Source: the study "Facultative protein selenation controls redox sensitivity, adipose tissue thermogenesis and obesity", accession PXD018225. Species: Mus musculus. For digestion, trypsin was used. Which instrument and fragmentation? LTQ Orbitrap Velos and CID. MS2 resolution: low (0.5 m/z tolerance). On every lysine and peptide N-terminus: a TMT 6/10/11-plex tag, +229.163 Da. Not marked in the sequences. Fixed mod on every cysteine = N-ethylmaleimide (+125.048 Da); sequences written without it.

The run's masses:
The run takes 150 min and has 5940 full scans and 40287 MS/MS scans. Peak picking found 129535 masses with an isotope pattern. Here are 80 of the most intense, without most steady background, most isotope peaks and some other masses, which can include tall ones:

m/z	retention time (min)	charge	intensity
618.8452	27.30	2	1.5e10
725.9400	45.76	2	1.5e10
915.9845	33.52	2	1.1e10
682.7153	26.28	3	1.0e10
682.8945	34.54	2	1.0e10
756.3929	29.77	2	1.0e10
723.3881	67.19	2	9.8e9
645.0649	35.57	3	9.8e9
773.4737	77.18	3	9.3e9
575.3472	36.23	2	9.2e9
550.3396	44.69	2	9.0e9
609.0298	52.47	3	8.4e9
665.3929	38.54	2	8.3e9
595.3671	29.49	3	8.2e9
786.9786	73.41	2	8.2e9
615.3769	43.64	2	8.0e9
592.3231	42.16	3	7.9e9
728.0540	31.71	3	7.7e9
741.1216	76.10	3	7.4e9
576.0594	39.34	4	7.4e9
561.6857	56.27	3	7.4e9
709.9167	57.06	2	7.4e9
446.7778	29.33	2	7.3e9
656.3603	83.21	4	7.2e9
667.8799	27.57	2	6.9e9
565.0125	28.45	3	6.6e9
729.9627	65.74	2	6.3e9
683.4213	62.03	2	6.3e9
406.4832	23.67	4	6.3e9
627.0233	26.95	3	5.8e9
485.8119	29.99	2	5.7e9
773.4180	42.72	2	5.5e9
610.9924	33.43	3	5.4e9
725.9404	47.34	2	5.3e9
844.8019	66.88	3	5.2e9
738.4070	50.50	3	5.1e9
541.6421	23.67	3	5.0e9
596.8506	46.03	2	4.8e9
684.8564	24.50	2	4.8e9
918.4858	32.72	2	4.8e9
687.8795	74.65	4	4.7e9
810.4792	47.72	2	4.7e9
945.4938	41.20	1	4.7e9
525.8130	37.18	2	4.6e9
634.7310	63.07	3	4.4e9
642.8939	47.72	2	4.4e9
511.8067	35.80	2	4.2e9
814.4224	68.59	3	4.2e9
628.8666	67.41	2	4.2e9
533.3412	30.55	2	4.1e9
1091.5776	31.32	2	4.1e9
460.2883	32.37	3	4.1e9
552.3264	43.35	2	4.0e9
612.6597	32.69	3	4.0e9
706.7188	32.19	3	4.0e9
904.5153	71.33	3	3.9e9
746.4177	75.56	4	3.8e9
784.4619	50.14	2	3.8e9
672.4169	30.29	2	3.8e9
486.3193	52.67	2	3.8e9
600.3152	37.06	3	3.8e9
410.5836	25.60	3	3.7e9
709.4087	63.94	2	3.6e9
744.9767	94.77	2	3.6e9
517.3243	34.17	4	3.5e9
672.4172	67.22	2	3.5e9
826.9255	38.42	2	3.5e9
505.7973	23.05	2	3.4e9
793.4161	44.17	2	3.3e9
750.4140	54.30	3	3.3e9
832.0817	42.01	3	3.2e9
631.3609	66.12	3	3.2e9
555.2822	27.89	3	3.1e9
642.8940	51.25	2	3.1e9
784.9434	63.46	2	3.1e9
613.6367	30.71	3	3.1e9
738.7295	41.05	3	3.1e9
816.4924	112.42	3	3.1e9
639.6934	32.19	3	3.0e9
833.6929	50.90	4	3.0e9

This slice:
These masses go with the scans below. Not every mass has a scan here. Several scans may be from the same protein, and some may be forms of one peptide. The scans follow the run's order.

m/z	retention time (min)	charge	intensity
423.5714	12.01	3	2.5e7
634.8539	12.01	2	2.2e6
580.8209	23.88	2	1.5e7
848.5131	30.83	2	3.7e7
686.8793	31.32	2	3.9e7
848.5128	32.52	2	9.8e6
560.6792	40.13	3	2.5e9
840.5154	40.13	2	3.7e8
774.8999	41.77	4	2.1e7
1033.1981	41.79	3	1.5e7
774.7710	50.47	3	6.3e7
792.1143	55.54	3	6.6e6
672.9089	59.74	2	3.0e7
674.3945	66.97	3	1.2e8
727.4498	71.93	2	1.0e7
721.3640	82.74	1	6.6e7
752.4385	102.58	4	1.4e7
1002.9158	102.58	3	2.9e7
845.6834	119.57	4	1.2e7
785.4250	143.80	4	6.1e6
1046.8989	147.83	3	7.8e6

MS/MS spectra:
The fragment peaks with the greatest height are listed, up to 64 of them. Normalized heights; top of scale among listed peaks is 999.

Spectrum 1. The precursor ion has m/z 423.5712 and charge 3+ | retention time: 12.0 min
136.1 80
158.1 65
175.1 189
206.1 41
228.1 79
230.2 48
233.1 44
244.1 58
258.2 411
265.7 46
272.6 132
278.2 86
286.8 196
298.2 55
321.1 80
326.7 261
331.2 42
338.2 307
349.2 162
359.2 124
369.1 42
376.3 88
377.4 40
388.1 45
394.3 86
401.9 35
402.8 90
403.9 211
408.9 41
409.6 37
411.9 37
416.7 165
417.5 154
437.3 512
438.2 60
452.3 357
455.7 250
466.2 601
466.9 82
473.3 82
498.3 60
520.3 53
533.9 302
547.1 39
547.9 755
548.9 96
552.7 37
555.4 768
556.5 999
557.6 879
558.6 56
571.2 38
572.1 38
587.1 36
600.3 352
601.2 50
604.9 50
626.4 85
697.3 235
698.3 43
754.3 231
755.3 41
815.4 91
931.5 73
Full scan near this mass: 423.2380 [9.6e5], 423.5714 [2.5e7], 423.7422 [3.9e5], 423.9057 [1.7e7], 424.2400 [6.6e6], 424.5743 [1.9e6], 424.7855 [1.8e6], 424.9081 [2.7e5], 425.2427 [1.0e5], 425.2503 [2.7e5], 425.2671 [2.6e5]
Putative IDs: {"ERGPYVYR": 0.99}
From: Scavenger receptor class B member 1 (Scarb1, Q61009)
Matched peaks:
136.1 80 immonium Y
158.1 65 y1-NH3
175.1 189 y1
206.1 41 n/a
228.1 79 n/a
230.2 48 n/a
233.1 44 n/a
244.1 58 n/a
258.2 411 b2²⁺
265.7 46 n/a
272.6 132 n/a
278.2 86 n/a
286.8 196 b3²⁺
298.2 55 n/a
321.1 80 y2-NH3
326.7 261 n/a
331.2 42 a1
338.2 307 y2
349.2 162 y5²⁺
359.2 124 b1
369.1 42 n/a
376.3 88 n/a
377.4 40 n/a
388.1 45 n/a
394.3 86 n/a
401.9 35 n/a
402.8 90 n/a
403.9 211 n/a
408.9 41 n/a
409.6 37 n/a
411.9 37 n/a
416.7 165 b5²⁺
417.5 154 n/a
437.3 512 y3
438.2 60 y3+i
452.3 357 n/a
455.7 250 y7²⁺
466.2 601 b6²⁺
466.9 82 n/a
473.3 82 n/a
498.3 60 b2-NH3
520.3 53 n/a
533.9 302 n/a
547.1 39 n/a
547.9 755 b7²⁺
548.9 96 n/a
552.7 37 n/a
555.4 768 n/a
556.5 999 n/a
557.6 879 n/a
558.6 56 n/a
571.2 38 n/a
572.1 38 n/a
587.1 36 n/a
600.3 352 y4
601.2 50 y4+i
604.9 50 n/a
626.4 85 n/a
697.3 235 y5
698.3 43 y5+i
754.3 231 y6
755.3 41 y6+i
815.4 91 b5-NH3
931.5 73 b6

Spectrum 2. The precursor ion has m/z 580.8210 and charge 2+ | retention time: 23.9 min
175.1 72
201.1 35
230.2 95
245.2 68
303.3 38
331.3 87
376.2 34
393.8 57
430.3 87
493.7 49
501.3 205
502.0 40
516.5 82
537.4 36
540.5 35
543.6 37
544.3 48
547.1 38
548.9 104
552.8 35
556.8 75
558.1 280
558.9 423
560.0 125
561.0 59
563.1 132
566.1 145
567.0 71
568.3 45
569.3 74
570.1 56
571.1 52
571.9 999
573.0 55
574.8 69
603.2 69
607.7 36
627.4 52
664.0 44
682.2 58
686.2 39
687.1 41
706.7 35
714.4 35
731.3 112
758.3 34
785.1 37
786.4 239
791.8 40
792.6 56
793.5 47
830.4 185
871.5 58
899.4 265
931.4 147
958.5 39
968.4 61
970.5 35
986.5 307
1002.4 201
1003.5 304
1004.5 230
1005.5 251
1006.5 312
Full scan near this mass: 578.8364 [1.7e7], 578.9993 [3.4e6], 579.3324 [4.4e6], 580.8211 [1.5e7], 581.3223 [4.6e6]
Putative IDs: {"TVQCLSR": 0.99}
From: Propionyl-CoA carboxylase alpha chain, mitochondrial (Pcca, Q91ZA3)
Matched peaks:
175.1 72 y1
201.1 35 n/a
230.2 95 n/a
245.2 68 n/a
303.3 38 a1
331.3 87 b1
376.2 34 n/a
393.8 57 n/a
430.3 87 b2
493.7 49 n/a
501.3 205 n/a
502.0 40 n/a
516.5 82 n/a
537.4 36 n/a
540.5 35 n/a
543.6 37 n/a
544.3 48 n/a
547.1 38 n/a
548.9 104 n/a
552.8 35 n/a
556.8 75 n/a
558.1 280 n/a
558.9 423 n/a
560.0 125 n/a
561.0 59 n/a
563.1 132 n/a
566.1 145 n/a
567.0 71 n/a
568.3 45 n/a
569.3 74 n/a
570.1 56 n/a
571.1 52 n/a
571.9 999 prec-H2O²⁺
573.0 55 n/a
574.8 69 n/a
603.2 69 y4
607.7 36 n/a
627.4 52 n/a
664.0 44 n/a
682.2 58 n/a
686.2 39 n/a
687.1 41 n/a
706.7 35 n/a
714.4 35 y5-NH3
731.3 112 y5
758.3 34 a4
785.1 37 n/a
786.4 239 b4
791.8 40 n/a
792.6 56 n/a
793.5 47 n/a
830.4 185 y6
871.5 58 n/a
899.4 265 b5
931.4 147 n/a
958.5 39 n/a
968.4 61 b6-H2O
970.5 35 n/a
986.5 307 b6
1002.4 201 n/a
1003.5 304 n/a
1004.5 230 n/a
1005.5 251 n/a
1006.5 312 n/a

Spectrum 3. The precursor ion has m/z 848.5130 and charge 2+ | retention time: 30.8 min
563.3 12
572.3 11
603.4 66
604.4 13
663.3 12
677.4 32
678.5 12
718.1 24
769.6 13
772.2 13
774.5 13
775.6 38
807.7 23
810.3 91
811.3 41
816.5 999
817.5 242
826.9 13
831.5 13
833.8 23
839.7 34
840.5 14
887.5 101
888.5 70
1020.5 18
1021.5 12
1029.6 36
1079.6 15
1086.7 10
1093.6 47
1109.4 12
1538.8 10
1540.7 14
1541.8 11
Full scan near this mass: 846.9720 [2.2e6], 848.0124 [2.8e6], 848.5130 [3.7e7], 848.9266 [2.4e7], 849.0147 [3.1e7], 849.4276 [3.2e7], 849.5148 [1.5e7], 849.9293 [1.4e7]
Putative IDs: {"KMM[Oxidation]LDLNK": 0.50, "KM[Oxidation]MLDLNK": 0.35}
The site of the modification is ambiguous.
From: Trifunctional enzyme subunit beta, mitochondrial (Hadhb, Q99JY0)
Matched peaks for the first candidate:
563.3 12 n/a
572.3 11 n/a
603.4 66 y3
604.4 13 y3+i
663.3 12 n/a
677.4 32 n/a
678.5 12 n/a
718.1 24 n/a
769.6 13 n/a
772.2 13 n/a
774.5 13 n/a
775.6 38 n/a
807.7 23 n/a
810.3 91 n/a
811.3 41 n/a
816.5 999 n/a
817.5 242 n/a
826.9 13 n/a
831.5 13 n/a
833.8 23 n/a
839.7 34 n/a
840.5 14 n/a
887.5 101 n/a
888.5 70 n/a
1020.5 18 n/a
1021.5 12 n/a
1029.6 36 n/a
1079.6 15 n/a
1086.7 10 n/a
1093.6 47 b5
1109.4 12 n/a
1538.8 10 n/a
1540.7 14 n/a
1541.8 11 n/a

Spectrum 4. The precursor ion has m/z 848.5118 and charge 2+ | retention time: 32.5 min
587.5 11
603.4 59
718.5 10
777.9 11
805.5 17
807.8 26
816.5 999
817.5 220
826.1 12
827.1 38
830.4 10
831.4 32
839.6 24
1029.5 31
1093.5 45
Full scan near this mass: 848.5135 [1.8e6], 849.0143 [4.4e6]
Putative IDs: {"KMM[Oxidation]LDLNK": 0.50, "KM[Oxidation]MLDLNK": 0.40}
The site of the modification is ambiguous.
From: Trifunctional enzyme subunit beta, mitochondrial (Hadhb, Q99JY0)
Matched peaks for the first candidate:
587.5 11 b1
603.4 59 y3
718.5 10 n/a
777.9 11 n/a
805.5 17 n/a
807.8 26 n/a
816.5 999 n/a
817.5 220 n/a
826.1 12 n/a
827.1 38 n/a
830.4 10 n/a
831.4 32 y5
839.6 24 prec-H2O²⁺
1029.5 31 n/a
1093.5 45 b5

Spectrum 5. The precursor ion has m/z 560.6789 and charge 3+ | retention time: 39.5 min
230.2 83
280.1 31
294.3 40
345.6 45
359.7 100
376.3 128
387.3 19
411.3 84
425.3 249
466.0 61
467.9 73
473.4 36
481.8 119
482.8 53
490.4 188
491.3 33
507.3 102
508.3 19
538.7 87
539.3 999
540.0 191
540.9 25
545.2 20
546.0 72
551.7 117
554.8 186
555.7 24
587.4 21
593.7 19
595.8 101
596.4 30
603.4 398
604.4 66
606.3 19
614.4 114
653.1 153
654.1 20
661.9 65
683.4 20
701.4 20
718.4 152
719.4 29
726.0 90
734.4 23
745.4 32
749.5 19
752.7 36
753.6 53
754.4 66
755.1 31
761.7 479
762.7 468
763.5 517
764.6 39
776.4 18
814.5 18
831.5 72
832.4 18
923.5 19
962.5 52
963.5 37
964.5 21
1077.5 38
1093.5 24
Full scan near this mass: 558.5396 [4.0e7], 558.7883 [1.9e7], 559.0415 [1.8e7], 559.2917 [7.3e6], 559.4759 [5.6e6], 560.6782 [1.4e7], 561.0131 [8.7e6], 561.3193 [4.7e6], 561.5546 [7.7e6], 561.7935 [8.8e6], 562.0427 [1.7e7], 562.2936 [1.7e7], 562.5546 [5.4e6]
Putative IDs: {"KMMLDLNK": 0.99}
From: Trifunctional enzyme subunit beta, mitochondrial (Hadhb, Q99JY0)
Matched peaks:
230.2 83 n/a
280.1 31 n/a
294.3 40 b1²⁺
345.6 45 n/a
359.7 100 y4²⁺ or b2²⁺
376.3 128 y1
387.3 19 n/a
411.3 84 n/a
425.3 249 b3²⁺
466.0 61 n/a
467.9 73 n/a
473.4 36 n/a
481.8 119 y6²⁺ or b4²⁺
482.8 53 n/a
490.4 188 y2
491.3 33 y2+i
507.3 102 n/a
508.3 19 n/a
538.7 87 n/a
539.3 999 b5²⁺
540.0 191 n/a
540.9 25 n/a
545.2 20 n/a
546.0 72 n/a
551.7 117 n/a
554.8 186 prec-H2O³⁺
555.7 24 n/a
587.4 21 b1
593.7 19 n/a
595.8 101 b6²⁺
596.4 30 n/a
603.4 398 y3
604.4 66 y3+i
606.3 19 n/a
614.4 114 n/a
653.1 153 b7²⁺
654.1 20 n/a
661.9 65 n/a
683.4 20 n/a
701.4 20 n/a
718.4 152 y4 or b2
719.4 29 n/a
726.0 90 n/a
734.4 23 n/a
745.4 32 n/a
749.5 19 n/a
752.7 36 n/a
753.6 53 n/a
754.4 66 n/a
755.1 31 n/a
761.7 479 n/a
762.7 468 n/a
763.5 517 n/a
764.6 39 n/a
776.4 18 n/a
814.5 18 n/a
831.5 72 n/a
832.4 18 n/a
923.5 19 n/a
962.5 52 n/a
963.5 37 n/a
964.5 21 n/a
1077.5 38 b5
1093.5 24 y7

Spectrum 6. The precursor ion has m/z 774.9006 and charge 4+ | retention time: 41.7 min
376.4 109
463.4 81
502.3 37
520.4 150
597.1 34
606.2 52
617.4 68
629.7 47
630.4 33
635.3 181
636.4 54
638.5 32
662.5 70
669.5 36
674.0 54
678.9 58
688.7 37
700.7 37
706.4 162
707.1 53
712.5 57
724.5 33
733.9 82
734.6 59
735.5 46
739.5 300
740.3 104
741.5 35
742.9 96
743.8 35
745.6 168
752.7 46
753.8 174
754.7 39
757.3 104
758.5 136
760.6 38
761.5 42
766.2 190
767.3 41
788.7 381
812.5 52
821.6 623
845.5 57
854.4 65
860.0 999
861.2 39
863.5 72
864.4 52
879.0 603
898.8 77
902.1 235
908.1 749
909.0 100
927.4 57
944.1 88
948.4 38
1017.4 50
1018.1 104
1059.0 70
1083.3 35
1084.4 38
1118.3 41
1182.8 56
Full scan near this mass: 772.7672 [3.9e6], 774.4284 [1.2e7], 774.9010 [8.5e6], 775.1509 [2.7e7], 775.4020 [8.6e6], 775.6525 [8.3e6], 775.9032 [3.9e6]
Putative IDs: {"LHDEDHTVVASNNGPAFTVEVDGSK": 0.99}
From: Propionyl-CoA carboxylase alpha chain, mitochondrial (Pcca, Q91ZA3)
Matched peaks:
376.4 109 y1
463.4 81 y2
502.3 37 y3-H2O
520.4 150 y3
597.1 34 n/a
606.2 52 n/a
617.4 68 y4-H2O
629.7 47 n/a
630.4 33 n/a
635.3 181 y4
636.4 54 y4+i
638.5 32 n/a
662.5 70 n/a
669.5 36 n/a
674.0 54 n/a
678.9 58 n/a
688.7 37 n/a
700.7 37 n/a
706.4 162 b4-H2O
707.1 53 n/a
712.5 57 n/a
724.5 33 b4
733.9 82 n/a
734.6 59 n/a
735.5 46 n/a
739.5 300 n/a
740.3 104 n/a
741.5 35 n/a
742.9 96 n/a
743.8 35 n/a
745.6 168 b19³⁺
752.7 46 n/a
753.8 174 y20³⁺
754.7 39 n/a
757.3 104 n/a
758.5 136 n/a
760.6 38 n/a
761.5 42 n/a
766.2 190 n/a
767.3 41 n/a
788.7 381 b20³⁺
812.5 52 n/a
821.6 623 b21³⁺
845.5 57 y6-H2O
854.4 65 n/a
860.0 999 b14²⁺
861.2 39 n/a
863.5 72 y6
864.4 52 n/a
879.0 603 b23³⁺
898.8 77 n/a
902.1 235 n/a
908.1 749 b24³⁺
909.0 100 n/a
927.4 57 n/a
944.1 88 b16²⁺
948.4 38 n/a
1017.4 50 n/a
1018.1 104 n/a
1059.0 70 n/a
1083.3 35 n/a
1084.4 38 n/a
1118.3 41 n/a
1182.8 56 n/a

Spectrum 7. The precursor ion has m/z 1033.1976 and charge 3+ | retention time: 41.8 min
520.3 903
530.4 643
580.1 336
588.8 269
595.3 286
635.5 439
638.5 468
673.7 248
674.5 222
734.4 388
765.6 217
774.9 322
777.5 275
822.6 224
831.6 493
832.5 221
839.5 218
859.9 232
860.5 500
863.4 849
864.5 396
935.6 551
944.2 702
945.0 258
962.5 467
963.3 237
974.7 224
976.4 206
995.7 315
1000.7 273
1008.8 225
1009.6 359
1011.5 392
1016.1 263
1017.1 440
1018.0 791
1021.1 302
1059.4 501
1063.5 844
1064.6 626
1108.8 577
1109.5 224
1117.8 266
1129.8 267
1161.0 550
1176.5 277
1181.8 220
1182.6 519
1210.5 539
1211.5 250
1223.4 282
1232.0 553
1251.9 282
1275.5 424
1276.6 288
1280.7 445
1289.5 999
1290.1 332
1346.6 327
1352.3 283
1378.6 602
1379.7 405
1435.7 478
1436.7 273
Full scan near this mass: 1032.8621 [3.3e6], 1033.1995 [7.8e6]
Putative IDs: {"LHDEDHTVVASNNGPAFTVEVDGSK picked at isotope +1": 0.35, "LHDEDHTVVASNN[Deamidated]GPAFTVEVDGSK": 0.35, "LHDEDHTVVASN[Deamidated]NGPAFTVEVDGSK": 0.15}
From: Propionyl-CoA carboxylase alpha chain, mitochondrial (Pcca, Q91ZA3)
Matched peaks for the first candidate:
520.3 903 y3
530.4 643 n/a
580.1 336 n/a
588.8 269 b8²⁺
595.3 286 b3
635.5 439 y4
638.5 468 b9²⁺
673.7 248 b10²⁺
674.5 222 n/a
734.4 388 y5
765.6 217 b12-H2O²⁺
774.9 322 n/a
777.5 275 n/a
822.6 224 n/a
831.6 493 b13²⁺
832.5 221 n/a
839.5 218 b5
859.9 232 b14²⁺ or b22³⁺
860.5 500 n/a
863.4 849 y6
864.5 396 y6+i
935.6 551 n/a
944.2 702 b16²⁺
945.0 258 n/a
962.5 467 y7
963.3 237 n/a
974.7 224 n/a
976.4 206 b6
995.7 315 n/a
1000.7 273 n/a
1008.8 225 n/a
1009.6 359 n/a
1011.5 392 n/a
1016.1 263 n/a
1017.1 440 n/a
1018.0 791 n/a
1021.1 302 n/a
1059.4 501 n/a
1063.5 844 y8
1064.6 626 y8+i
1108.8 577 n/a
1109.5 224 n/a
1117.8 266 b19²⁺
1129.8 267 y20²⁺
1161.0 550 n/a
1176.5 277 b8
1181.8 220 b20²⁺
1182.6 519 n/a
1210.5 539 y9
1211.5 250 y9+i
1223.4 282 n/a
1232.0 553 b21²⁺
1251.9 282 y22²⁺
1275.5 424 b9
1276.6 288 b9+i
1280.7 445 n/a
1289.5 999 b22²⁺
1290.1 332 n/a
1346.6 327 b10
1352.3 283 b24-H2O²⁺
1378.6 602 y11
1379.7 405 y11+i
1435.7 478 y12
1436.7 273 y12+i

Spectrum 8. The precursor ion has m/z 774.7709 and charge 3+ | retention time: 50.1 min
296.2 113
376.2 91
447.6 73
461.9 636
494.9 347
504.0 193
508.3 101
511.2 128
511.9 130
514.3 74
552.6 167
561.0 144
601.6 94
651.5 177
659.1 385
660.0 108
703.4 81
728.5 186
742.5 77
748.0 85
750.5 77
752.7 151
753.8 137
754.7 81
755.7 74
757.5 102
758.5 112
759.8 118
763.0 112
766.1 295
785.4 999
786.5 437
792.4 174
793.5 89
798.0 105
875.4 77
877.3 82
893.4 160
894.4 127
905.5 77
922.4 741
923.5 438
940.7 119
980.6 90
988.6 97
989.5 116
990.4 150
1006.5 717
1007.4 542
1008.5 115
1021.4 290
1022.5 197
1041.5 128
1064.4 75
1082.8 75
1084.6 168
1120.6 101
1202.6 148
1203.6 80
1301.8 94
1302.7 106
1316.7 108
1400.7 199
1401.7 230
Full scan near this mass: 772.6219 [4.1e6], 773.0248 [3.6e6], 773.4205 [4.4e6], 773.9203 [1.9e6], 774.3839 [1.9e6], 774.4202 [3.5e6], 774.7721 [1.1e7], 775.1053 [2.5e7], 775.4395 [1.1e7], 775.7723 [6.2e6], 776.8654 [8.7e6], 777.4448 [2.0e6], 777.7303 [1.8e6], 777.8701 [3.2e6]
Putative IDs: {"NVAYDTLPVVVHGN[Ammonia-loss]GPTK": 0.70}
From: Multifunctional procollagen lysine hydroxylase and glycosyltransferase LH3 (Plod3, Q9R0E1), if the peptide is right
Matched peaks:
296.2 113 n/a
376.2 91 y1
447.6 73 n/a
461.9 636 y7²⁺
494.9 347 n/a
504.0 193 n/a
508.3 101 n/a
511.2 128 y8²⁺ or y13³⁺
511.9 130 n/a
514.3 74 b3
552.6 167 n/a
561.0 144 y9²⁺
601.6 94 n/a
651.5 177 b10²⁺
659.1 385 y11²⁺
660.0 108 n/a
703.4 81 n/a
728.5 186 y5
742.5 77 n/a
748.0 85 n/a
750.5 77 n/a
752.7 151 n/a
753.8 137 n/a
754.7 81 n/a
755.7 74 n/a
757.5 102 n/a
758.5 112 n/a
759.8 118 n/a
763.0 112 n/a
766.1 295 y13²⁺
785.4 999 y6
786.5 437 y6+i
792.4 174 b5
793.5 89 b5+i
798.0 105 b13²⁺
875.4 77 b6-H2O
877.3 82 n/a
893.4 160 b6
894.4 127 n/a
905.5 77 n/a
922.4 741 y7
923.5 438 n/a
940.7 119 y16²⁺
980.6 90 n/a
988.6 97 b7-H2O
989.5 116 n/a
990.4 150 y17²⁺
1006.5 717 b7
1007.4 542 b7+i
1008.5 115 n/a
1021.4 290 y8
1022.5 197 y8+i
1041.5 128 n/a
1064.4 75 n/a
1082.8 75 n/a
1084.6 168 n/a
1120.6 101 y9
1202.6 148 b9
1203.6 80 b9+i
1301.8 94 b10
1302.7 106 n/a
1316.7 108 y11
1400.7 199 b11
1401.7 230 n/a

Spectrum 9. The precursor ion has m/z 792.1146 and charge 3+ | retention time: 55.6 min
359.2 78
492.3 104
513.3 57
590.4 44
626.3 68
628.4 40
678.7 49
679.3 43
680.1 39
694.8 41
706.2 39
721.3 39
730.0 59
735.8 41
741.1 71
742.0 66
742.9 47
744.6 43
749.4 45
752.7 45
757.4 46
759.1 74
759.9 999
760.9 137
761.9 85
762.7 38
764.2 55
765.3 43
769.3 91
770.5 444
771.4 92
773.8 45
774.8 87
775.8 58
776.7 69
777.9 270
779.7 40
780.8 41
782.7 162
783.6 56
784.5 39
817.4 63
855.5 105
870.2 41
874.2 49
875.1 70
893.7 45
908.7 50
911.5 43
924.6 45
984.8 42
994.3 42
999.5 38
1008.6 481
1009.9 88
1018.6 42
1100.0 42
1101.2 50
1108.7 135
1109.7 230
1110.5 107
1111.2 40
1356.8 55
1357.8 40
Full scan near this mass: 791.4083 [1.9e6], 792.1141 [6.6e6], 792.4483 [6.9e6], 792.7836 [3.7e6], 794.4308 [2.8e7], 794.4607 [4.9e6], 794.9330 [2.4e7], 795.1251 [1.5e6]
Putative IDs: {"EPATINYPFEKGPLSPR": 0.99}
From: NADH dehydrogenase [ubiquinone] iron-sulfur protein 8, mitochondrial (Ndufs8, Q8K3J1)
Matched peaks:
359.2 78 n/a
492.3 104 y7²⁺
513.3 57 n/a
590.4 44 n/a
626.3 68 y6
628.4 40 b4
678.7 49 n/a
679.3 43 n/a
680.1 39 n/a
694.8 41 n/a
706.2 39 n/a
721.3 39 n/a
730.0 59 n/a
735.8 41 n/a
741.1 71 n/a
742.0 66 n/a
742.9 47 n/a
744.6 43 n/a
749.4 45 n/a
752.7 45 n/a
757.4 46 n/a
759.1 74 n/a
759.9 999 n/a
760.9 137 n/a
761.9 85 n/a
762.7 38 n/a
764.2 55 n/a
765.3 43 n/a
769.3 91 n/a
770.5 444 n/a
771.4 92 n/a
773.8 45 n/a
774.8 87 n/a
775.8 58 n/a
776.7 69 n/a
777.9 270 n/a
779.7 40 n/a
780.8 41 n/a
782.7 162 n/a
783.6 56 n/a
784.5 39 n/a
817.4 63 y12²⁺
855.5 105 b6
870.2 41 n/a
874.2 49 y13²⁺
875.1 70 b11²⁺
893.7 45 n/a
908.7 50 n/a
911.5 43 n/a
924.6 45 y14²⁺
984.8 42 n/a
994.3 42 n/a
999.5 38 n/a
1008.6 481 y16²⁺ or b14²⁺
1009.9 88 n/a
1018.6 42 b7
1100.0 42 n/a
1101.2 50 n/a
1108.7 135 n/a
1109.7 230 n/a
1110.5 107 n/a
1111.2 40 n/a
1356.8 55 y10
1357.8 40 y10+i

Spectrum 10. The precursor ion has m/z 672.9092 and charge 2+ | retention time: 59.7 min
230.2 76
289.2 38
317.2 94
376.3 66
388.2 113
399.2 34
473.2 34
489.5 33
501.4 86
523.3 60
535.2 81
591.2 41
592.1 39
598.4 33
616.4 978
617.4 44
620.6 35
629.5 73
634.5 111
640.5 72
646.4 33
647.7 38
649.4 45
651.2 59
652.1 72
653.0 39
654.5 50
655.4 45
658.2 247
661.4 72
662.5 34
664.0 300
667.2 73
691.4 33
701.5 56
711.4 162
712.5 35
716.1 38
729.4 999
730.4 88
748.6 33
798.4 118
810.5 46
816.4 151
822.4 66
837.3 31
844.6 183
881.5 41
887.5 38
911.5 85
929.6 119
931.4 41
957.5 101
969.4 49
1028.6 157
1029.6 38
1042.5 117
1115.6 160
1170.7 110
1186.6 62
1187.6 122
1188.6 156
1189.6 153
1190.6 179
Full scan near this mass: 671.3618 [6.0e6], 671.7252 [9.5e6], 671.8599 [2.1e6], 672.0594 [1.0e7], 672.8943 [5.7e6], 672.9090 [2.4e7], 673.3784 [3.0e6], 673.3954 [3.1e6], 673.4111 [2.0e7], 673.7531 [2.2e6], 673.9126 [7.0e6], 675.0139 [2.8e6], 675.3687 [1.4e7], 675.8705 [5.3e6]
Putative IDs: {"SAIDISILQR": 0.99}
From: Engulfment and cell motility protein 1 (Elmo1, Q8BPU7)
Matched peaks:
230.2 76 n/a
289.2 38 a1
317.2 94 b1
376.3 66 n/a
388.2 113 b2
399.2 34 y3-NH3
473.2 34 n/a
489.5 33 n/a
501.4 86 b3
523.3 60 n/a
535.2 81 n/a
591.2 41 n/a
592.1 39 n/a
598.4 33 n/a
616.4 978 y5 or b4
617.4 44 n/a
620.6 35 n/a
629.5 73 n/a
634.5 111 n/a
640.5 72 n/a
646.4 33 n/a
647.7 38 n/a
649.4 45 n/a
651.2 59 n/a
652.1 72 n/a
653.0 39 n/a
654.5 50 n/a
655.4 45 n/a
658.2 247 n/a
661.4 72 n/a
662.5 34 n/a
664.0 300 prec-H2O²⁺
667.2 73 n/a
691.4 33 n/a
701.5 56 a5
711.4 162 b5-H2O or y6-H2O
712.5 35 n/a
716.1 38 n/a
729.4 999 y6
730.4 88 y6+i
748.6 33 n/a
798.4 118 b6-H2O
810.5 46 n/a
816.4 151 b6
822.4 66 n/a
837.3 31 n/a
844.6 183 y7
881.5 41 n/a
887.5 38 n/a
911.5 85 b7-H2O
929.6 119 b7
931.4 41 n/a
957.5 101 y8
969.4 49 n/a
1028.6 157 y9
1029.6 38 y9+i
1042.5 117 b8
1115.6 160 n/a
1170.7 110 b9
1186.6 62 n/a
1187.6 122 n/a
1188.6 156 n/a
1189.6 153 n/a
1190.6 179 n/a

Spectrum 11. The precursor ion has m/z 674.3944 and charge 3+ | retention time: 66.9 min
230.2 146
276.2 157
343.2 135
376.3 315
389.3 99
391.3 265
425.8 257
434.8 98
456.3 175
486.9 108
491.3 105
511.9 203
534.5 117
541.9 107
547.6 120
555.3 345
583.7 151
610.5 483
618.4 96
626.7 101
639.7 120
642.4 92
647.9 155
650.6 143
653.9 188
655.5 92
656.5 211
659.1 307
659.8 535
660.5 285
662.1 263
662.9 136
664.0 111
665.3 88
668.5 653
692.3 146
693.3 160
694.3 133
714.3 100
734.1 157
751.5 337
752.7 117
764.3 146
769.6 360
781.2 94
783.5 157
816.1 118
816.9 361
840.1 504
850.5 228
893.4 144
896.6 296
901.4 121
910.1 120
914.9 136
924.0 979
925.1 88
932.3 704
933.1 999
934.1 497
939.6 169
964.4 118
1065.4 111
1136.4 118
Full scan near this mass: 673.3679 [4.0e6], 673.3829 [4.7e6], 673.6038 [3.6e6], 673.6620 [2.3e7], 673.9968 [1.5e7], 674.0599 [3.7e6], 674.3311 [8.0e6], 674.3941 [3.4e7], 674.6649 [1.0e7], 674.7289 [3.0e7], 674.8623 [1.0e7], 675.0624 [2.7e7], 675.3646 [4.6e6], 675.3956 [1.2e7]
Putative IDs: {"LLVITVATAETEGYRR": 0.99}
From: Multifunctional procollagen lysine hydroxylase and glycosyltransferase LH3 (Plod3, Q9R0E1)
Matched peaks:
230.2 146 n/a
276.2 157 y4²⁺
343.2 135 b1
376.3 315 n/a
389.3 99 n/a
391.3 265 y6²⁺
425.8 257 n/a
434.8 98 n/a
456.3 175 b2
486.9 108 n/a
491.3 105 y8²⁺
511.9 203 b8-H2O²⁺
534.5 117 n/a
541.9 107 y9²⁺
547.6 120 b9-H2O²⁺
555.3 345 b3
583.7 151 n/a
610.5 483 n/a
618.4 96 n/a
626.7 101 y11²⁺
639.7 120 n/a
642.4 92 n/a
647.9 155 n/a
650.6 143 n/a
653.9 188 n/a
655.5 92 n/a
656.5 211 n/a
659.1 307 n/a
659.8 535 n/a
660.5 285 n/a
662.1 263 n/a
662.9 136 n/a
664.0 111 n/a
665.3 88 n/a
668.5 653 b4
692.3 146 n/a
693.3 160 n/a
694.3 133 n/a
714.3 100 n/a
734.1 157 y13²⁺
751.5 337 b5-H2O
752.7 117 n/a
764.3 146 y6-NH3 or b13²⁺
769.6 360 b5
781.2 94 y6
783.5 157 y14²⁺
816.1 118 n/a
816.9 361 n/a
840.1 504 y15²⁺
850.5 228 b6-H2O
893.4 144 y7-NH3
896.6 296 n/a
901.4 121 n/a
910.1 120 n/a
914.9 136 n/a
924.0 979 b15²⁺
925.1 88 n/a
932.3 704 n/a
933.1 999 n/a
934.1 497 n/a
939.6 169 b7
964.4 118 y8-NH3
1065.4 111 y9-NH3
1136.4 118 n/a

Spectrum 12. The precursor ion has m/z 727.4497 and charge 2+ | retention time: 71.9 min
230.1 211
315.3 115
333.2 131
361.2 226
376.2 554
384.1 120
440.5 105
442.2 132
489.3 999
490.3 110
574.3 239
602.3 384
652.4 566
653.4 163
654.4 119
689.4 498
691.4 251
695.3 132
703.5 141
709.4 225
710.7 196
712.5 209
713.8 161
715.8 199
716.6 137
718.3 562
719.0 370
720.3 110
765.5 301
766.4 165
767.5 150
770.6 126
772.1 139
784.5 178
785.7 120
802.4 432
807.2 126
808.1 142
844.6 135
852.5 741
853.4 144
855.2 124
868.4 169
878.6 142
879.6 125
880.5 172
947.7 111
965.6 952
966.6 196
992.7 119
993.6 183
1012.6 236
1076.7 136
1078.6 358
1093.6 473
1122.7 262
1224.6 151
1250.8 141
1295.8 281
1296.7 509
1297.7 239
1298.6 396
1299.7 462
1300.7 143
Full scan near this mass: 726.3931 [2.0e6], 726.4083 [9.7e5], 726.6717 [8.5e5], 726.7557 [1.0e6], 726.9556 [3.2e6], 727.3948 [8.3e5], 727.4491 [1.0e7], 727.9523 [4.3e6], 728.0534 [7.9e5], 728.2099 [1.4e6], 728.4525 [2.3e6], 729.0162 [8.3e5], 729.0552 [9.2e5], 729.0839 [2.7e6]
Putative IDs: {"MQLSLYIK": 0.99}
From: Scavenger receptor class B member 1 (Scarb1, Q61009)
Matched peaks:
230.1 211 n/a
315.3 115 n/a
333.2 131 a1
361.2 226 b1
376.2 554 y1
384.1 120 n/a
440.5 105 n/a
442.2 132 n/a
489.3 999 y2
490.3 110 y2+i
574.3 239 a3
602.3 384 b3
652.4 566 y3
653.4 163 y3+i
654.4 119 n/a
689.4 498 b4
691.4 251 n/a
695.3 132 n/a
703.5 141 n/a
709.4 225 n/a
710.7 196 n/a
712.5 209 n/a
713.8 161 n/a
715.8 199 n/a
716.6 137 n/a
718.3 562 prec-H2O²⁺
719.0 370 n/a
720.3 110 n/a
765.5 301 y4
766.4 165 y4+i
767.5 150 n/a
770.6 126 n/a
772.1 139 n/a
784.5 178 b5-H2O
785.7 120 n/a
802.4 432 b5
807.2 126 n/a
808.1 142 n/a
844.6 135 n/a
852.5 741 y5
853.4 144 y5+i
855.2 124 n/a
868.4 169 n/a
878.6 142 n/a
879.6 125 n/a
880.5 172 n/a
947.7 111 n/a
965.6 952 y6
966.6 196 y6+i
992.7 119 n/a
993.6 183 n/a
1012.6 236 n/a
1076.7 136 y7-NH3
1078.6 358 b7
1093.6 473 y7
1122.7 262 n/a
1224.6 151 n/a
1250.8 141 n/a
1295.8 281 n/a
1296.7 509 n/a
1297.7 239 n/a
1298.6 396 n/a
1299.7 462 n/a
1300.7 143 n/a

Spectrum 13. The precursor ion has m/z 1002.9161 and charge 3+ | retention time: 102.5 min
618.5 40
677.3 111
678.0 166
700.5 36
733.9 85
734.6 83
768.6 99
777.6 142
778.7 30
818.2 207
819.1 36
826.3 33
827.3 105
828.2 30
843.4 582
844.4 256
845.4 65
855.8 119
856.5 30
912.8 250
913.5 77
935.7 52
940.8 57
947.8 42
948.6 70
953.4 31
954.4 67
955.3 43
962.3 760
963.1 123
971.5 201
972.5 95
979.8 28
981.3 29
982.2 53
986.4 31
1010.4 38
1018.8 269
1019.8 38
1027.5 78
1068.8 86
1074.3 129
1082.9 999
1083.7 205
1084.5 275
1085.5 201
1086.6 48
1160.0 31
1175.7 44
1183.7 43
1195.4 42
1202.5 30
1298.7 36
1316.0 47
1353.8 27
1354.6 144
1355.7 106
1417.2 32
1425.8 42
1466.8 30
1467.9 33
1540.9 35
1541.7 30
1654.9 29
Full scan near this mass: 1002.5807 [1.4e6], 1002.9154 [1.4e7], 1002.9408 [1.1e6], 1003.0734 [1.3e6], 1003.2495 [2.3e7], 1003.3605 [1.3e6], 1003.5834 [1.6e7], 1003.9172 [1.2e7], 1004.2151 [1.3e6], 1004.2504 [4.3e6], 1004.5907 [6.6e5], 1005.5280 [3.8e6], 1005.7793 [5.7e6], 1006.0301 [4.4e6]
Putative IDs: {"LKPE[Methyl]QLGDISVGNVLQPGAGAIMAR": 0.85}
From: 3-ketoacyl-CoA thiolase B, peroxisomal (Acaa1b, Q8VCH0)
Matched peaks:
618.5 40 n/a
677.3 111 n/a
678.0 166 y14²⁺
700.5 36 b2
733.9 85 b9²⁺
734.6 83 n/a
768.6 99 b10-H2O²⁺
777.6 142 b10²⁺
778.7 30 n/a
818.2 207 n/a
819.1 36 n/a
826.3 33 n/a
827.3 105 b11²⁺ or y17²⁺
828.2 30 n/a
843.4 582 y9
844.4 256 y9+i
845.4 65 n/a
855.8 119 b12²⁺
856.5 30 n/a
912.8 250 b13²⁺
913.5 77 y19²⁺
935.7 52 n/a
940.8 57 n/a
947.8 42 n/a
948.6 70 n/a
953.4 31 n/a
954.4 67 y10-NH3
955.3 43 y10-NH3+i
962.3 760 b14²⁺
963.1 123 n/a
971.5 201 y10
972.5 95 y10+i
979.8 28 n/a
981.3 29 n/a
982.2 53 n/a
986.4 31 n/a
1010.4 38 n/a
1018.8 269 b15²⁺
1019.8 38 n/a
1027.5 78 n/a
1068.8 86 n/a
1074.3 129 n/a
1082.9 999 b16²⁺
1083.7 205 n/a
1084.5 275 y11
1085.5 201 y11+i
1086.6 48 n/a
1160.0 31 n/a
1175.7 44 n/a
1183.7 43 y12
1195.4 42 n/a
1202.5 30 n/a
1298.7 36 n/a
1316.0 47 n/a
1353.8 27 b8
1354.6 144 y14
1355.7 106 y14+i
1417.2 32 n/a
1425.8 42 n/a
1466.8 30 b9
1467.9 33 b9+i
1540.9 35 y16
1541.7 30 y16+i
1654.9 29 n/a

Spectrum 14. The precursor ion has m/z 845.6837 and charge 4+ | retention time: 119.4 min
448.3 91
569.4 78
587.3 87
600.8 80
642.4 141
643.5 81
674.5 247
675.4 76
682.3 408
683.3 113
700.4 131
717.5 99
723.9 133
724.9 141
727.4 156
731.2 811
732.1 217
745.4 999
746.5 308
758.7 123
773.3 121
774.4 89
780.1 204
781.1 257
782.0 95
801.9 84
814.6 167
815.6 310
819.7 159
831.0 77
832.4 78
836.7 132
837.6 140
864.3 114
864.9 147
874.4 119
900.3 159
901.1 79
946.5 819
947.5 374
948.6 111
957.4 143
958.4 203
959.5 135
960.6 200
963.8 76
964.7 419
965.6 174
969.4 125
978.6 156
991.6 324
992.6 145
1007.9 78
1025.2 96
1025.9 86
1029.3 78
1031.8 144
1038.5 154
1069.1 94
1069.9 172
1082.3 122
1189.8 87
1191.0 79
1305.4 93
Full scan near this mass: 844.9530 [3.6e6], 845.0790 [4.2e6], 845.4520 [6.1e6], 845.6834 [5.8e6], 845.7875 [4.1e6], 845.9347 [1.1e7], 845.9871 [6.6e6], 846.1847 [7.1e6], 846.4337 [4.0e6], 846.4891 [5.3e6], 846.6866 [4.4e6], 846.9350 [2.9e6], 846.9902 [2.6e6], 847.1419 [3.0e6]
Putative IDs: {"FR[Methyl]LNFLSPELPAVAEFSTNETMGHSADR": 0.25, "FRLNFLSPE[Methyl]LPAVAEFSTNETMGHSADR": 0.10}
The site of the modification is ambiguous.
From: Trifunctional enzyme subunit beta, mitochondrial (Hadhb, Q99JY0), if the peptide is right
Matched peaks for the first candidate:
448.3 91 y4
569.4 78 n/a
587.3 87 n/a
600.8 80 n/a
642.4 141 y6
643.5 81 n/a
674.5 247 b9²⁺
675.4 76 n/a
682.3 408 n/a
683.3 113 n/a
700.4 131 n/a
717.5 99 n/a
723.9 133 n/a
724.9 141 n/a
727.4 156 n/a
731.2 811 b10²⁺
732.1 217 n/a
745.4 999 n/a
746.5 308 n/a
758.7 123 n/a
773.3 121 y7
774.4 89 n/a
780.1 204 n/a
781.1 257 n/a
782.0 95 n/a
801.9 84 n/a
814.6 167 n/a
815.6 310 n/a
819.7 159 n/a
831.0 77 n/a
832.4 78 n/a
836.7 132 n/a
837.6 140 n/a
864.3 114 n/a
864.9 147 n/a
874.4 119 y8
900.3 159 b14²⁺
901.1 79 n/a
946.5 819 n/a
947.5 374 n/a
948.6 111 n/a
957.4 143 n/a
958.4 203 n/a
959.5 135 n/a
960.6 200 y18²⁺
963.8 76 n/a
964.7 419 b15²⁺
965.6 174 n/a
969.4 125 n/a
978.6 156 n/a
991.6 324 n/a
992.6 145 n/a
1007.9 78 y19-H2O²⁺
1025.2 96 n/a
1025.9 86 n/a
1029.3 78 b16-H2O²⁺
1031.8 144 n/a
1038.5 154 b16²⁺
1069.1 94 n/a
1069.9 172 n/a
1082.3 122 n/a
1189.8 87 n/a
1191.0 79 n/a
1305.4 93 y12

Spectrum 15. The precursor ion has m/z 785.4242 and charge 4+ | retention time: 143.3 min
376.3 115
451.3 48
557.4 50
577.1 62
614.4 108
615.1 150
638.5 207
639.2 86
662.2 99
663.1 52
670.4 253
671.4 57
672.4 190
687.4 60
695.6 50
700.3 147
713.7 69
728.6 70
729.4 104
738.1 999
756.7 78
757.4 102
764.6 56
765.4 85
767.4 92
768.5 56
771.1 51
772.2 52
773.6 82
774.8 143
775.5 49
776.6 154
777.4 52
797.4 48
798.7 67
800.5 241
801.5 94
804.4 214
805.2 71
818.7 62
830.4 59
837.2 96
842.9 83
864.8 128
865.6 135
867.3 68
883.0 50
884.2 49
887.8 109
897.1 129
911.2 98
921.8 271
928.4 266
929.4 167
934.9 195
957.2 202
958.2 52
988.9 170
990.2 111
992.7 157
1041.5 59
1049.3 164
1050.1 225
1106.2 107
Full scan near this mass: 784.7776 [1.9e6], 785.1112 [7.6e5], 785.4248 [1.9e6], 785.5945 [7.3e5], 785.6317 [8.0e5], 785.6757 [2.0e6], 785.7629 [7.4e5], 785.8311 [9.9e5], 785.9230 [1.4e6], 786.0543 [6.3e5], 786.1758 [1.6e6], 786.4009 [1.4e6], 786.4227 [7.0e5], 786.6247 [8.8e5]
Putative IDs: {"LLNNGDKWEAEIAANIQADYLYR": 0.99}
From: NADH dehydrogenase [ubiquinone] iron-sulfur protein 8, mitochondrial (Ndufs8, Q8K3J1)
Matched peaks:
376.3 115 n/a
451.3 48 y3
557.4 50 n/a
577.1 62 n/a
614.4 108 y4
615.1 150 n/a
638.5 207 n/a
639.2 86 n/a
662.2 99 n/a
663.1 52 n/a
670.4 253 n/a
671.4 57 n/a
672.4 190 n/a
687.4 60 n/a
695.6 50 n/a
700.3 147 n/a
713.7 69 n/a
728.6 70 n/a
729.4 104 y5
738.1 999 b16³⁺
756.7 78 n/a
757.4 102 n/a
764.6 56 n/a
765.4 85 n/a
767.4 92 n/a
768.5 56 n/a
771.1 51 n/a
772.2 52 n/a
773.6 82 n/a
774.8 143 n/a
775.5 49 n/a
776.6 154 n/a
777.4 52 n/a
797.4 48 n/a
798.7 67 n/a
800.5 241 n/a
801.5 94 n/a
804.4 214 n/a
805.2 71 n/a
818.7 62 n/a
830.4 59 n/a
837.2 96 n/a
842.9 83 n/a
864.8 128 n/a
865.6 135 n/a
867.3 68 n/a
883.0 50 n/a
884.2 49 n/a
887.8 109 n/a
897.1 129 n/a
911.2 98 n/a
921.8 271 b12²⁺
928.4 266 y7
929.4 167 y7+i
934.9 195 n/a
957.2 202 b13²⁺
958.2 52 n/a
988.9 170 n/a
990.2 111 n/a
992.7 157 b14²⁺
1041.5 59 y8
1049.3 164 n/a
1050.1 225 n/a
1106.2 107 b16²⁺

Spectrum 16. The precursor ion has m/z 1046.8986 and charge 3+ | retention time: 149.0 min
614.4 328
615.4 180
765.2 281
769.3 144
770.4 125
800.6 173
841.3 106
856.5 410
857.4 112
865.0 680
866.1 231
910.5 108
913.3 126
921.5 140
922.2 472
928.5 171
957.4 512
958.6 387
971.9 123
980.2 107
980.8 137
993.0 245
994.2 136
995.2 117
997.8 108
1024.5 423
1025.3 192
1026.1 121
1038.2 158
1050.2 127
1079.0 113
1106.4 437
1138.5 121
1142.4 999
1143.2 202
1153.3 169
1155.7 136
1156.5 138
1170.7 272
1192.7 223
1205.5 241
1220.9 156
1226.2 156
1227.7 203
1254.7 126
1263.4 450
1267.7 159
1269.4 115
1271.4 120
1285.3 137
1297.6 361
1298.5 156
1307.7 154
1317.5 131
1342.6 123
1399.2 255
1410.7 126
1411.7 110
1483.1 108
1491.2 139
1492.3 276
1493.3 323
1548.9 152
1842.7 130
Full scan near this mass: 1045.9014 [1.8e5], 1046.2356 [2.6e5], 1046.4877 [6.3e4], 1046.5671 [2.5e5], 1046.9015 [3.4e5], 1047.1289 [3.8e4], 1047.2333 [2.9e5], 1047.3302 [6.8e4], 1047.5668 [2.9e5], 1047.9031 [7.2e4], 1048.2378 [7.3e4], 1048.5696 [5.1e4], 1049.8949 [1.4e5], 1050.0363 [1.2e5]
Same neutral mass as scan 15, in a different charge state, but 6 min later. The peaks in common include that scan's b12²⁺, b13²⁺, b14²⁺, b16²⁺, y4 and y7.
Putative IDs: {"LLNNGDKWEAEIAANIQADYLYR": 0.99}
From: NADH dehydrogenase [ubiquinone] iron-sulfur protein 8, mitochondrial (Ndufs8, Q8K3J1)
Matched peaks:
614.4 328 y4
615.4 180 n/a
765.2 281 b9²⁺
769.3 144 n/a
770.4 125 n/a
800.6 173 b10²⁺ or y6
841.3 106 n/a
856.5 410 b6
857.4 112 b6+i
865.0 680 b11²⁺
866.1 231 n/a
910.5 108 y7-H2O
913.3 126 n/a
921.5 140 b12²⁺
922.2 472 n/a
928.5 171 y7
957.4 512 b13²⁺
958.6 387 n/a
971.9 123 n/a
980.2 107 n/a
980.8 137 n/a
993.0 245 b14²⁺
994.2 136 n/a
995.2 117 n/a
997.8 108 n/a
1024.5 423 n/a
1025.3 192 n/a
1026.1 121 n/a
1038.2 158 n/a
1050.2 127 n/a
1079.0 113 n/a
1106.4 437 b16²⁺
1138.5 121 n/a
1142.4 999 y17²⁺
1143.2 202 n/a
1153.3 169 n/a
1155.7 136 y9
1156.5 138 n/a
1170.7 272 n/a
1192.7 223 n/a
1205.5 241 n/a
1220.9 156 n/a
1226.2 156 n/a
1227.7 203 n/a
1254.7 126 n/a
1263.4 450 b19²⁺
1267.7 159 n/a
1269.4 115 n/a
1271.4 120 n/a
1285.3 137 y20²⁺
1297.6 361 y11
1298.5 156 y11+i
1307.7 154 n/a
1317.5 131 n/a
1342.6 123 y21²⁺
1399.2 255 n/a
1410.7 126 y12
1411.7 110 y12+i
1483.1 108 b22²⁺
1491.2 139 n/a
1492.3 276 n/a
1493.3 323 n/a
1548.9 152 n/a
1842.7 130 n/a

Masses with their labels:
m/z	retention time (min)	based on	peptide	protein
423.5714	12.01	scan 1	ERGPYVYR	Scarb1
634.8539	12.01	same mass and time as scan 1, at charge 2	ERGPYVYR	Scarb1
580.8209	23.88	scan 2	TVQCLSR	Pcca
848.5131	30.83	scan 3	KMM[Oxidation]LDLNK (site uncertain)	Hadhb
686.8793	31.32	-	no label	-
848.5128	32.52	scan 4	KMM[Oxidation]LDLNK (site uncertain)	Hadhb
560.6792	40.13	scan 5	KMMLDLNK	Hadhb
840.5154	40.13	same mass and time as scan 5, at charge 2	KMMLDLNK	Hadhb
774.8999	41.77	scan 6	LHDEDHTVVASNNGPAFTVEVDGSK	Pcca
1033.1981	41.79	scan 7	LHDEDHTVVASNNGPAFTVEVDGSK picked at isotope +1 (modification uncertain)	Pcca
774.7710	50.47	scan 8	NVAYDTLPVVVHGN[Ammonia-loss]GPTK (uncertain)	Plod3, if the peptide is right
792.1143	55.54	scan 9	EPATINYPFEKGPLSPR	Ndufs8
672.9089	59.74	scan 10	SAIDISILQR	Elmo1
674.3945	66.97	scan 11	LLVITVATAETEGYRR	Plod3
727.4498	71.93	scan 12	MQLSLYIK	Scarb1
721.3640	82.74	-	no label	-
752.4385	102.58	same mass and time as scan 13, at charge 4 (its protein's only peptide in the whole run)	LKPE[Methyl]QLGDISVGNVLQPGAGAIMAR	Acaa1b (rests on one peptide)
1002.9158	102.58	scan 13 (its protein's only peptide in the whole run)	LKPE[Methyl]QLGDISVGNVLQPGAGAIMAR	Acaa1b (rests on one peptide)
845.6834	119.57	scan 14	FR[Methyl]LNFLSPELPAVAEFSTNETMGHSADR (only a guess)	Hadhb, if the peptide is right
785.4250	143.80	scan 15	LLNNGDKWEAEIAANIQADYLYR	Ndufs8
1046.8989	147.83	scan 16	LLNNGDKWEAEIAANIQADYLYR	Ndufs8

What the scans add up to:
- Scans 1 and 12: 2 peptides of Scavenger receptor class B member 1 (Scarb1, Q61009). These scans cover residues 88-95 and 388-395 of its 509 residues.
- Scans 2, 6 and 7: 2 peptides of Propionyl-CoA carboxylase alpha chain, mitochondrial (Pcca, Q91ZA3). These scans cover residues 561-585 and 609-615 of its 724 residues.
- Scans 9, 15 and 16: 2 peptides of NADH dehydrogenase [ubiquinone] iron-sulfur protein 8, mitochondrial (Ndufs8, Q8K3J1). These scans cover residues 80-96 and 190-212 of its 212 residues.